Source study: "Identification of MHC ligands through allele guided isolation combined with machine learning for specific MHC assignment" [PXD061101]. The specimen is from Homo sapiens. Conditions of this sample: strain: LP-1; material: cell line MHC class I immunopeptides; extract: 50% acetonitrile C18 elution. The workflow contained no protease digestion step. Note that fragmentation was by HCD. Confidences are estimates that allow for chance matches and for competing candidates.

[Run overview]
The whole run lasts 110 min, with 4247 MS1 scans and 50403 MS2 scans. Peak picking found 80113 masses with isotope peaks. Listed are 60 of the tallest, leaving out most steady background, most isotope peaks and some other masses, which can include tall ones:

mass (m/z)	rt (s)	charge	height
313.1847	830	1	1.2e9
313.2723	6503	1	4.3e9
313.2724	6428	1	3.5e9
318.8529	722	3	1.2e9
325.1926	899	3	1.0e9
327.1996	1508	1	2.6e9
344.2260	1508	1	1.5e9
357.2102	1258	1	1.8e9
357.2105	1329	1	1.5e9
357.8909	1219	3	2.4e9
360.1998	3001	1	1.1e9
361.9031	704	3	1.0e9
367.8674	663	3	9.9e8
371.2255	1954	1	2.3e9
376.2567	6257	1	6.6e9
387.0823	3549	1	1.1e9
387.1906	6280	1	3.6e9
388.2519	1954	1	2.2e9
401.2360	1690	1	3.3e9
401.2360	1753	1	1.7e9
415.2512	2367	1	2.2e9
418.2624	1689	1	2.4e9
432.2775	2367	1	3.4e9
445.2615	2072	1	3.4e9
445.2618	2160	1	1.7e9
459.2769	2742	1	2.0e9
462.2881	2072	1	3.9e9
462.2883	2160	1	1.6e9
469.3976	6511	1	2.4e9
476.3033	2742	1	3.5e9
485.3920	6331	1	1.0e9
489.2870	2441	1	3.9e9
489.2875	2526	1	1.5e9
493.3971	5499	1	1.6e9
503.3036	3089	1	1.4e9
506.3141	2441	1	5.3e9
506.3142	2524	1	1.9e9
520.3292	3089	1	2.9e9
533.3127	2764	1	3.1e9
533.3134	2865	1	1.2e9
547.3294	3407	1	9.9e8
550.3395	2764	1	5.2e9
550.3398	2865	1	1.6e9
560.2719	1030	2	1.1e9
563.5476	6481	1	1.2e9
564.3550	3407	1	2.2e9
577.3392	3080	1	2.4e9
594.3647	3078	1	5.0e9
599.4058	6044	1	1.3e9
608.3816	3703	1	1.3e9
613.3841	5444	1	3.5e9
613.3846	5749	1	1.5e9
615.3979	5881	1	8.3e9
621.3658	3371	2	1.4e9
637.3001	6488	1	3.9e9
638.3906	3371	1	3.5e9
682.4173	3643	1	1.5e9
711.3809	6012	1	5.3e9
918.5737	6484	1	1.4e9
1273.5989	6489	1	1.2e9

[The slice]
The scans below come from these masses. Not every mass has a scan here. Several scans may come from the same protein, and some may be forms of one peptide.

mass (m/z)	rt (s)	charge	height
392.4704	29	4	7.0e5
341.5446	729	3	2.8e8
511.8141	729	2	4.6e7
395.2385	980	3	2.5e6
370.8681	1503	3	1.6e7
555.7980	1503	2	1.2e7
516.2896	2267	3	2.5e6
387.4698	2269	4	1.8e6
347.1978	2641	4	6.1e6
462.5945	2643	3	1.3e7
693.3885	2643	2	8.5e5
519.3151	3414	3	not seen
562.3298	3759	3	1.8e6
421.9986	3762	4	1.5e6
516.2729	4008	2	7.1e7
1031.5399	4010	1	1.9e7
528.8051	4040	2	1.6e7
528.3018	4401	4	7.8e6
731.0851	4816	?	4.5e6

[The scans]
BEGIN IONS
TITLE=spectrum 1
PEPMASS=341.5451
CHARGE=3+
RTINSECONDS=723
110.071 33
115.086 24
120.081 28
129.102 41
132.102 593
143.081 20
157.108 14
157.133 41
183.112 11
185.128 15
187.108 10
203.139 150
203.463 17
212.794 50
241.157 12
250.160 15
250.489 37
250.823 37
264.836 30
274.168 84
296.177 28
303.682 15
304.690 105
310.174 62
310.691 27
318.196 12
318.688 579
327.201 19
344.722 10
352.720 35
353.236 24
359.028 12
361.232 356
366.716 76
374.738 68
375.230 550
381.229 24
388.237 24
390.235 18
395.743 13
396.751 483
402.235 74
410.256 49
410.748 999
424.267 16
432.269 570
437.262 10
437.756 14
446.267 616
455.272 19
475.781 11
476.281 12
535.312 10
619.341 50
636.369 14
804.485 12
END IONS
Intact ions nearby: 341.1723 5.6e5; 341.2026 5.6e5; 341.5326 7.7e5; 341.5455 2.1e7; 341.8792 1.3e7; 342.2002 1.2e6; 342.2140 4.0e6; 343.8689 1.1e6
Peaks accounted for: imm H (110.071) | internal-AA-CO (115.086) | b2-NH3^2+ (120.081) | y1 (132.102) | internal-AA (143.081) | y2-H2O (185.128) | y2 (203.139) | b4^2+ (250.160) | b5-NH3^2+ (310.174) | b5^2+ (318.688) | b6-NH3^2+ (366.716) | b6^2+ (375.230) | b7-NH3^2+ (402.235) | b7^2+ (410.748) | b8-H2O^2+ (437.262) | b8-NH3^2+ (437.756) | b8^2+ (446.267) | b5-NH3 (619.341) | b5 (636.369)
ID: RVRSHLAAL
Confidence: very high, 99%
Competing matches: none found
Protein: Basigin (BSG, P35613)

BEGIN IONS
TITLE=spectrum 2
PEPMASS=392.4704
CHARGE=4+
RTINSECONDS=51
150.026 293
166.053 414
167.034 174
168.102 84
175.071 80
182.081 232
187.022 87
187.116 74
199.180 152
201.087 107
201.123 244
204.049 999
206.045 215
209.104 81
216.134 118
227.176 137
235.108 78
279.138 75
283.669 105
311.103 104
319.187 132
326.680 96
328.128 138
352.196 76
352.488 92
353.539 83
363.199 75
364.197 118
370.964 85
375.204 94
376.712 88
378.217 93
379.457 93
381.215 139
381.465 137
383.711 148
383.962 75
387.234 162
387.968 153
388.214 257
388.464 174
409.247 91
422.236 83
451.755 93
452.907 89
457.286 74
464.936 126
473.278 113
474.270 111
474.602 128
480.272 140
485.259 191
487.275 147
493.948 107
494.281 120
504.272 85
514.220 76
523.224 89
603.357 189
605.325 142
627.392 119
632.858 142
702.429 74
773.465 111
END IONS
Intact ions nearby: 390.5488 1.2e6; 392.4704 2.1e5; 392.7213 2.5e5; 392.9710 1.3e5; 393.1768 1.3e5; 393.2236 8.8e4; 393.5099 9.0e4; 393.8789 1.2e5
Peaks accounted for: b2 (175.071) | b4^2+ (216.134) | y7^2+ (387.234) | parent-H2O^4+ (387.968) | parent-NH3^4+ (388.214) | parent-NH3^4+ M+1 (388.464) | y11^3+ (422.236) | y8^2+ (451.755) | internal-TRAK (457.286) | y12^3+ (464.936) | b13^3+ (474.270) | b13^3+ M+1 (474.602) | y9^2+ (487.275) | y13^3+ (493.948) | y13^3+ M+1 (494.281) | y5 (603.357) | y11^2+ (632.858) | y6 (702.429) | y7 (773.465)
ID: SSKKYAEAVTRAKQ
Confidence: very high, 99%
Competing matches: none found
Protein: Phosphoglycerate kinase 1 (PGK1, P00558)

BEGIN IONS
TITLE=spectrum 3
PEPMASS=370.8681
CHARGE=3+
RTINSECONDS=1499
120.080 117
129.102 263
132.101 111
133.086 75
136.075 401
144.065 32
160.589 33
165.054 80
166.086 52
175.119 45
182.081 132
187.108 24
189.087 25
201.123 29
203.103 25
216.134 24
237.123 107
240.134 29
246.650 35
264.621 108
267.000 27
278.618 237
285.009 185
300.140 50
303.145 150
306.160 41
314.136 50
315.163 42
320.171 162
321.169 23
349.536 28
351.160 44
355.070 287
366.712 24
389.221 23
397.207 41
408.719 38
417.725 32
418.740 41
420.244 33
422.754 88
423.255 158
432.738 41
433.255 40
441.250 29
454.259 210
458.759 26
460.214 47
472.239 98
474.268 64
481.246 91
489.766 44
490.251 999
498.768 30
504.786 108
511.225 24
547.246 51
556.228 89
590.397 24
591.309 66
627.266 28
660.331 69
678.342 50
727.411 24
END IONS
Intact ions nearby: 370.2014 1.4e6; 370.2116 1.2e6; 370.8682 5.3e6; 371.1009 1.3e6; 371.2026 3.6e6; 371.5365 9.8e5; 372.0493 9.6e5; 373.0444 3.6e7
Peaks accounted for: y1 (132.101) | imm Y (136.075) | b2^2+ (160.589) | internal-ST (189.087) | internal-LS (201.123) | y4-NH3^2+ (237.123) | b2-NH3 (303.145) | b2 (320.171) | b6^2+ (389.221) | b7^2+ (432.738) | b3 (433.255) | internal-TRSD (460.214) | y8^2+ (474.268) | b8-H2O^2+ (481.246) | b8^2+ (490.251) | y5 (591.309) | y6-H2O (660.331) | y6 (678.342)
ID: YRLSTRSDL
Confidence: very high, 99%
Competing matches: none found
Protein: Sorting nexin-18 (SNX18, Q96RF0)

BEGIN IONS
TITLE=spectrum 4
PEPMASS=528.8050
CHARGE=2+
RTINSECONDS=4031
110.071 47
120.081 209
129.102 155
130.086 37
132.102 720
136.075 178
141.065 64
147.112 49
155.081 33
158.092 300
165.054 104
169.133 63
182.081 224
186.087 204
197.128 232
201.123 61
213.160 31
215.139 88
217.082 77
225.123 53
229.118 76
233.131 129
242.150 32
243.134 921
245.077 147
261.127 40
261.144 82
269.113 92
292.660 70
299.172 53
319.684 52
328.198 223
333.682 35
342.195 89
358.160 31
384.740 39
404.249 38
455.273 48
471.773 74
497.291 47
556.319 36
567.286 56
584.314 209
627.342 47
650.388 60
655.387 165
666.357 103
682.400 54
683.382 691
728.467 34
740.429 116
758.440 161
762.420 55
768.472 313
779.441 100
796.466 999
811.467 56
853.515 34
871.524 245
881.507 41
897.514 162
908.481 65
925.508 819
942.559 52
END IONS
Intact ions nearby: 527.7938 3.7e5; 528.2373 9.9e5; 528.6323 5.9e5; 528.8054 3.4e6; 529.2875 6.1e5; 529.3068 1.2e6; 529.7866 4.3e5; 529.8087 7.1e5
Peaks accounted for: y1 (132.102) | a2 (158.092) | b2 (186.087) | internal-EV-CO (201.123) | internal-VL (213.160) | internal-EV (229.118) | y2-H2O (243.134) | y2 (261.144) | b5^2+ (292.660) | b3 (299.172) | b6-NH3^2+ (333.682) | b6^2+ (342.195) | b4 (455.273) | a5 (556.319) | b5-NH3 (567.286) | b5 (584.314) | a6 (655.387) | b6-NH3 (666.357) | b6 (683.382) | y6-H2O (740.429) | y6 (758.440) | a7 (768.472) | b7-NH3 (779.441) | b7 (796.466) | y7-H2O (853.515) | y7 (871.524) | a8 (897.514) | b8-NH3 (908.481) | b8 (925.508) | y8 (942.559)
ID: NAIREVLEL
Confidence: very high, 99%
Competing matches: none found
Protein: ADP-ribosylation factor-like protein 2 (ARL2, P36404)

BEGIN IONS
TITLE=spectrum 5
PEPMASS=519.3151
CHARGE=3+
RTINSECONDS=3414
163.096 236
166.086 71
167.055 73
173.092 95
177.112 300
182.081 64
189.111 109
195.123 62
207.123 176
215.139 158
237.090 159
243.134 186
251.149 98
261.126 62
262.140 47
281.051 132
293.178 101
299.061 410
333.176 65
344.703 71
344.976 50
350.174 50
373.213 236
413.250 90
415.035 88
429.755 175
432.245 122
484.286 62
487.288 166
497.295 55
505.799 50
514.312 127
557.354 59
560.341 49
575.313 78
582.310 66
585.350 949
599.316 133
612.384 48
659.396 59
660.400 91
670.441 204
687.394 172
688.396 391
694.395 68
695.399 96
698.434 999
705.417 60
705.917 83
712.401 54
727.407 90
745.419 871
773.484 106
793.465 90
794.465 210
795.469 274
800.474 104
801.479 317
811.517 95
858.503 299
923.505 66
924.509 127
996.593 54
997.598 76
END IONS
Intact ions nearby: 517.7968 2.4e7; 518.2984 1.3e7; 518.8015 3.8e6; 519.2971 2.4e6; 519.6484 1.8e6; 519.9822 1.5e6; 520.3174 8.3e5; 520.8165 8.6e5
Peaks accounted for: y2 (262.140) | b5^2+ (293.178) | y3 (333.176) | y7^2+ (344.703) | y8^2+ (373.213) | y9^2+ (429.755) | y4 (432.245) | b4 (514.312) | a5 (557.354) | y5 (560.341) | b5 (585.350) | b12^2+ (612.384) | a6 (670.441) | y7 (688.396) | b6 (698.434) | b14^2+ (705.417) | b14^2+ M+1 (705.917) | y8-H2O (727.407) | y8 (745.419) | b7 (811.517) | y9 (858.503) | b10 (996.593)
ID: RPFLAILGGAKVADK
Confidence: very high, 99%
Competing matches: none found
Protein: Phosphoglycerate kinase 1 (PGK1, P00558) (or a close relative)

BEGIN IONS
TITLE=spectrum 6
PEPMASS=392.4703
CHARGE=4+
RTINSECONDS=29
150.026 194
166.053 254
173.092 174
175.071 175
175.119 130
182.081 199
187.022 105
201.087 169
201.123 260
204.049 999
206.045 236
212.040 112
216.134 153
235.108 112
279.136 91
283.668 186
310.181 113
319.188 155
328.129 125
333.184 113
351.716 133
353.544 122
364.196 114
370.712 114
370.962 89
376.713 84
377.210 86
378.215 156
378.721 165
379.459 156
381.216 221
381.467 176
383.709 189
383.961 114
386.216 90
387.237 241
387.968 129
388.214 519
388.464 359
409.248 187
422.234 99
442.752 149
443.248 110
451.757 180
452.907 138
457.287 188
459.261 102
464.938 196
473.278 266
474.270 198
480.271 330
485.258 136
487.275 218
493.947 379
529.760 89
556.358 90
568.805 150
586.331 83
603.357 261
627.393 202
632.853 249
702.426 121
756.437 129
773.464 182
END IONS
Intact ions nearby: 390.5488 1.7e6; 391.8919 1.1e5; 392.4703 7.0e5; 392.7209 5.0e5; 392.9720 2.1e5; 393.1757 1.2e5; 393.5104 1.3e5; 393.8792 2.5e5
Same precursor as scan 2 and at about the same time. Recurring here: scan 2's y7, y7^2+, y8^2+, y9^2+, y11^2+, y11^3+, y12^3+ and y13^3+.
Peaks accounted for: b2 (175.071) | b4^2+ (216.134) | b6^2+ (333.184) | y6^2+ (351.716) | y13^4+ (370.712) | y13^4+ M+1 (370.962) | y7-NH3^2+ (378.721) | y7^2+ (387.237) | parent-H2O^4+ (387.968) | parent-NH3^4+ (388.214) | parent-NH3^4+ M+1 (388.464) | y11^3+ (422.234) | y8-H2O^2+ (442.752) | y8^2+ (451.757) | internal-TRAK (457.287) | y12^3+ (464.938) | b13^3+ (474.270) | y9^2+ (487.275) | y13^3+ (493.947) | y10^2+ (568.805) | y5-NH3 (586.331) | y5 (603.357) | y11^2+ (632.853) | y6 (702.426) | y7-NH3 (756.437) | y7 (773.464)
ID: SSKKYAEAVTRAKQ
Confidence: very high, 99%
Competing matches: none found
Protein: Phosphoglycerate kinase 1 (PGK1, P00558)

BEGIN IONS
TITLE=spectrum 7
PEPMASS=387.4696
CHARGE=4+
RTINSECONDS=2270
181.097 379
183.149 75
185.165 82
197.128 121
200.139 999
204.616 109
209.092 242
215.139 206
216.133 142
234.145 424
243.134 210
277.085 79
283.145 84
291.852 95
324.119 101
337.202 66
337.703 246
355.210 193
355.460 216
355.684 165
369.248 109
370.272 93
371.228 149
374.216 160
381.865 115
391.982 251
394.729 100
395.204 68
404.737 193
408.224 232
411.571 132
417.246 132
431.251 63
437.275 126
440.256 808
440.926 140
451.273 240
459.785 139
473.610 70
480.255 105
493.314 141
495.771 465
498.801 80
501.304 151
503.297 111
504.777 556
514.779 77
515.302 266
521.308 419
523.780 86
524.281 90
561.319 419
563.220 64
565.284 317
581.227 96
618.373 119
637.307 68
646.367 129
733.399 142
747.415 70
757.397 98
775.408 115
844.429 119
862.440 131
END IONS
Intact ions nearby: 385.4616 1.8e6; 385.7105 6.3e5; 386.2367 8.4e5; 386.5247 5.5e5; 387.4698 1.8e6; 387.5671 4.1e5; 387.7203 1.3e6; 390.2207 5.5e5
Peaks accounted for: b4-H2O^2+ (204.616) | b2-H2O (209.092) | y2-H2O (216.133) | y2 (234.145) | y13^4+ (355.210) | y13^4+ M+1 (355.460) | internal-KIE (371.228) | y7^2+ (404.737) | b4-H2O (408.224) | y11^3+ (417.246) | y8-H2O^2+ (431.251) | y8^2+ (440.256) | y12^3+ (440.926) | y9-H2O^2+ (495.771) | y9^2+ (504.777) | b5-H2O (521.308) | y10^2+ (561.319)
ID: EPAKIEAFRASLSK
Confidence: very high, 99%
Competing matches: none found
Protein: Phosphoglycerate kinase 1 (PGK1, P00558)

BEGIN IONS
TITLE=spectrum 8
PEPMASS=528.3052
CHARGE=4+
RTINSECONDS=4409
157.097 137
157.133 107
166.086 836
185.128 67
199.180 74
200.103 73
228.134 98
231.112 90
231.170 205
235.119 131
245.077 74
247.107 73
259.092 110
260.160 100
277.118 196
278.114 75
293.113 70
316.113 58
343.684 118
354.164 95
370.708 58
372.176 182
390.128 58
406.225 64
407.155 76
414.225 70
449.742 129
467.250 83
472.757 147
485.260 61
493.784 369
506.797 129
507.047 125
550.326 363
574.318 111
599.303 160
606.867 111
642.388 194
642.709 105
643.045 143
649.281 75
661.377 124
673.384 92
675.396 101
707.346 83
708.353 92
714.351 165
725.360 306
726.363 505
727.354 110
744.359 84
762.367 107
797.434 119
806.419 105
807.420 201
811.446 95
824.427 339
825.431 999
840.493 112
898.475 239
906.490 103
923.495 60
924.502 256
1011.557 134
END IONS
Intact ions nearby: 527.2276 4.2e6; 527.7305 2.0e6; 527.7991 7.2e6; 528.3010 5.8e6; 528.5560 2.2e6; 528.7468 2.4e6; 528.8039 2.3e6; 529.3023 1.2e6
Peaks accounted for: a2 (157.097) | internal-LGG (228.134) | y2 (260.160) | b7^2+ (414.225) | b8^2+ (449.742) | y10^2+ (493.784) | y11^2+ (550.326) | y5 (574.318) | y12^2+ (606.867) | y13^2+ (642.388) | y18^3+ (642.709) | y18^3+ M+1 (643.045) | y6 (673.384) | b6 (714.351) | b8 (898.475) | b9 (1011.557)
ID: SPERPFLAILGGAKVADKIQ
Confidence: high, 90%
Competing matches: none found
Protein: Phosphoglycerate kinase 1 (PGK1, P00558)

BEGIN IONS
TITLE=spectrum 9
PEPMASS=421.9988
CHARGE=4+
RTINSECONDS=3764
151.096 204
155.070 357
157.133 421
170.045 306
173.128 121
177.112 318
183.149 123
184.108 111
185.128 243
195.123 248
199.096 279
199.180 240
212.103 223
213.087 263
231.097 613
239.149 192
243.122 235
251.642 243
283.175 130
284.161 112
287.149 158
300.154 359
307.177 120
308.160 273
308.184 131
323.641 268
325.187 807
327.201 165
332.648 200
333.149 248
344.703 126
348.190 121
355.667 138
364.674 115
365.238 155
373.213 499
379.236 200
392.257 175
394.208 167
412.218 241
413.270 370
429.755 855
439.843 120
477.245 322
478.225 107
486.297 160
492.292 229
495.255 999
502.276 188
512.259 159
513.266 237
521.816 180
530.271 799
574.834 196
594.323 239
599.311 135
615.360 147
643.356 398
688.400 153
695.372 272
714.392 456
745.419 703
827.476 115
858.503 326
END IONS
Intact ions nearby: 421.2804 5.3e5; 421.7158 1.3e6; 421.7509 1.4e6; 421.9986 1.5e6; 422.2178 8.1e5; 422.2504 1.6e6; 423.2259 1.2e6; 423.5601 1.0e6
Relative to scan 5, the neutral mass is about 129.04 Da heavier. Recurring here: scan 5's y7, y7^2+, y8, y8^2+, y9 and y9^2+. Moved by the same mass: that scan's b4 to 643.356 (b5 here), b5 to 714.392 (b6 here), b6 to 827.476 (b7 here).
Peaks accounted for: y7^2+ (344.703) | y8^2+ (373.213) | y9^2+ (429.755) | y10^2+ (486.297) | a4 (502.276) | b4-H2O (512.259) | y11^2+ (521.816) | b4 (530.271) | a5 (615.360) | b5 (643.356) | y7 (688.400) | b6 (714.392) | y8 (745.419) | b7 (827.476) | y9 (858.503)
ID: ERPFLAILGGAKVADK
Confidence: high, 90%
Competing matches: none found
Protein: Phosphoglycerate kinase 1 (PGK1, P00558)

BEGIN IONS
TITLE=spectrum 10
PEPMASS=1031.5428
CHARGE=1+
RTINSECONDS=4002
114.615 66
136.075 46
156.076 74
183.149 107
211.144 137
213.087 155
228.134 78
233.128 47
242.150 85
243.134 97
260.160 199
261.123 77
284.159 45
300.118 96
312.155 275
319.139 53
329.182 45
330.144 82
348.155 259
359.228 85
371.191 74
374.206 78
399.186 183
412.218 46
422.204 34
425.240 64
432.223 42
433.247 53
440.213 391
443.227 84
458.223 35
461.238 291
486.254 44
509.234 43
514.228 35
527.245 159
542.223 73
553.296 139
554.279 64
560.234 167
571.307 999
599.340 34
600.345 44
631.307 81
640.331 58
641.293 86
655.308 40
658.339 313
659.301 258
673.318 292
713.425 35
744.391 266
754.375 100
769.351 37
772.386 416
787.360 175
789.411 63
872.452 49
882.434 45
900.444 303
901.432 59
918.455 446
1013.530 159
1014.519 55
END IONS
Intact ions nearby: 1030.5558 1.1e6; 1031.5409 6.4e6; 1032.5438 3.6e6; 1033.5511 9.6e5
Peaks accounted for: imm Y (136.075) | a2 (183.149) | b2 (211.144) | internal-PD (213.087) | internal-VQ (228.134) | internal-PY-CO (233.128) | y2-H2O (242.150) | y2 (260.160) | internal-PY (261.123) | internal-SPD (300.118) | internal-PDV (312.155) | internal-PYS-H2O (330.144) | internal-PYS (348.155) | y3 (359.228) | b3 (374.206) | internal-SPDV (399.186) | internal-PDVQ (440.213) | b4-H2O (443.227) | b4 (461.238) | y5-H2O (553.296) | y5-NH3 (554.279) | internal-PYSPD (560.234) | y5 (571.307) | y6-H2O (640.331) | b6-H2O (655.308) | y6 (658.339) | internal-PYSPDV (659.301) | b6 (673.318) | a7 (744.391) | b7-H2O (754.375) | b7 (772.386) | a8 (872.452) | b8-H2O (882.434) | b8 (900.444) | y8-NH3 (901.432) | y8 (918.455) | parent-H2O (1013.530) | parent-NH3 (1014.519)
ID: IPYSPDVQI
Confidence: very high, 99%
Competing matches: none found
Protein: ER membrane protein complex subunit 1 (EMC1, Q8N766)

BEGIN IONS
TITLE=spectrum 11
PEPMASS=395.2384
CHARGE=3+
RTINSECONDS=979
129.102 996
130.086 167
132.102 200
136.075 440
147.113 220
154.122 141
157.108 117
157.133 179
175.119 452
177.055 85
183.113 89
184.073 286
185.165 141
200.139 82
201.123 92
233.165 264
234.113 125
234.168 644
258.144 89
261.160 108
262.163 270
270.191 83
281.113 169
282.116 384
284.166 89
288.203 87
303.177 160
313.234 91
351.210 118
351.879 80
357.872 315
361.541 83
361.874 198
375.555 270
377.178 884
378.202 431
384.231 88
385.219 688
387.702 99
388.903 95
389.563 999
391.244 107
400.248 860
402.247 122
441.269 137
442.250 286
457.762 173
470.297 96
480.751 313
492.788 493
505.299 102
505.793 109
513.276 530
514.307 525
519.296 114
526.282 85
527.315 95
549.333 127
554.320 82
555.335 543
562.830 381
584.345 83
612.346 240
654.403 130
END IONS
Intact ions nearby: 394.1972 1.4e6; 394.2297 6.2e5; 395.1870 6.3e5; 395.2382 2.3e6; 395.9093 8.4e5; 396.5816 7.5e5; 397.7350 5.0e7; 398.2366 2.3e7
Peaks accounted for: y1-H2O (157.108) | y1 (175.119) | b2 (270.191) | y2 (303.177) | b3 (385.219) | parent-NH3^3+ (389.563) | y6^2+ (400.248) | b7^2+ (441.269) | y3-NH3 (442.250) | y7^2+ (457.762) | b8^2+ (505.299) | y8-NH3^2+ (505.793) | b4 (513.276) | y8^2+ (514.307) | y4-NH3 (555.335) | b5 (612.346) | y5-NH3 (654.403)
ID: RLDQVIRQR
Confidence: very high, 98%
Competing matches: none found
Protein: Coiled-coil domain-containing protein 91 (CCDC91, Q7Z6B0)

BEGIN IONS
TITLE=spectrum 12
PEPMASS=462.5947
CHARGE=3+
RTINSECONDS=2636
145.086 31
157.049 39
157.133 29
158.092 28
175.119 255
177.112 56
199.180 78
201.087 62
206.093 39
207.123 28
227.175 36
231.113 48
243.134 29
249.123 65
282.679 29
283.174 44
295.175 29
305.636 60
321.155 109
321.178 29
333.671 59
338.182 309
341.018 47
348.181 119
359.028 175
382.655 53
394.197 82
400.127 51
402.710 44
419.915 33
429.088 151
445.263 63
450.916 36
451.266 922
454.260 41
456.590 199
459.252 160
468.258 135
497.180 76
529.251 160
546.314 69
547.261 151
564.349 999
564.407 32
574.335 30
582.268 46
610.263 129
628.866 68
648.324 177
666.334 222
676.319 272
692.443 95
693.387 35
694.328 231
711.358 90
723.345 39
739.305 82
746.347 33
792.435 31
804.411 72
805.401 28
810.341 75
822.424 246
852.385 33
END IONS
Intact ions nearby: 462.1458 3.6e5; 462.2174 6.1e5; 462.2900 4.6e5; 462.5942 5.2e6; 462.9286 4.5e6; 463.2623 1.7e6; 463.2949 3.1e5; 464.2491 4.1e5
Peaks accounted for: y1-NH3 (158.092) | y1 (175.119) | internal-II-CO (199.180) | internal-II (227.175) | a2 (249.123) | y4^2+ (282.679) | y2-NH3 (321.155) | y2 (338.182) | b6-H2O^2+ (402.710) | y3 (451.266) | parent-H2O^3+ (456.590) | b7-H2O^2+ (459.252) | b7^2+ (468.258) | b4-H2O (529.251) | internal-RNFK (546.314) | b4 (547.261) | y4 (564.349) | y9^2+ (628.866) | a5 (666.334) | b5-H2O (676.319) | y5 (692.443) | parent^2+ (693.387) | b5 (694.328) | b6-H2O (804.411) | b6-NH3 (805.401) | b6 (822.424)
ID: EFRNFKIIYR
Confidence: very high, 99%
Competing matches: none found
Protein: AP-2 complex subunit sigma (AP2S1, P53680)

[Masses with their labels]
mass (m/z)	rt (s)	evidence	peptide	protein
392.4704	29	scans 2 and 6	SSKKYAEAVTRAKQ	PGK1
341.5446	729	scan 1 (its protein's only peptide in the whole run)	RVRSHLAAL	BSG (rests on one peptide)
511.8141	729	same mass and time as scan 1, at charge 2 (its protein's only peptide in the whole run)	RVRSHLAAL	BSG (rests on one peptide)
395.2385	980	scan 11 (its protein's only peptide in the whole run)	RLDQVIRQR	CCDC91 (rests on one peptide)
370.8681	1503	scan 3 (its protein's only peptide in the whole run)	YRLSTRSDL	SNX18 (rests on one peptide)
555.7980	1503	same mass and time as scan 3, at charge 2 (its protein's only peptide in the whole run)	YRLSTRSDL	SNX18 (rests on one peptide)
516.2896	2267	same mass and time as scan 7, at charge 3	EPAKIEAFRASLSK	PGK1
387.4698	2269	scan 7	EPAKIEAFRASLSK	PGK1
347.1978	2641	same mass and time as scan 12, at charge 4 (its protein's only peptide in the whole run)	EFRNFKIIYR	AP2S1 (rests on one peptide)
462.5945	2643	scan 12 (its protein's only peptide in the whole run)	EFRNFKIIYR	AP2S1 (rests on one peptide)
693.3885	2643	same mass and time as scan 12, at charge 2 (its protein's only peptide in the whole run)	EFRNFKIIYR	AP2S1 (rests on one peptide)
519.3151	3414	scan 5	RPFLAILGGAKVADK	PGK1 (or a close relative)
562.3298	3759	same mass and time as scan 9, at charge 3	ERPFLAILGGAKVADK	PGK1
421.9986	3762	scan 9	ERPFLAILGGAKVADK	PGK1
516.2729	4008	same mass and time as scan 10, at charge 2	IPYSPDVQI	EMC1
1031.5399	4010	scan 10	IPYSPDVQI	EMC1
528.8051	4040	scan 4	NAIREVLEL	ARL2
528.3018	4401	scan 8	SPERPFLAILGGAKVADKIQ	PGK1
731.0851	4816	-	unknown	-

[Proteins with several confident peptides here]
- Scans 2, 5, 6, 7, 8 and 9: 5 peptides of Phosphoglycerate kinase 1 (PGK1, P00558). These scans cover residues 143-156, 203-222 and 320-333 of its 417 residues. 1 of the peptides could also come from a close relative.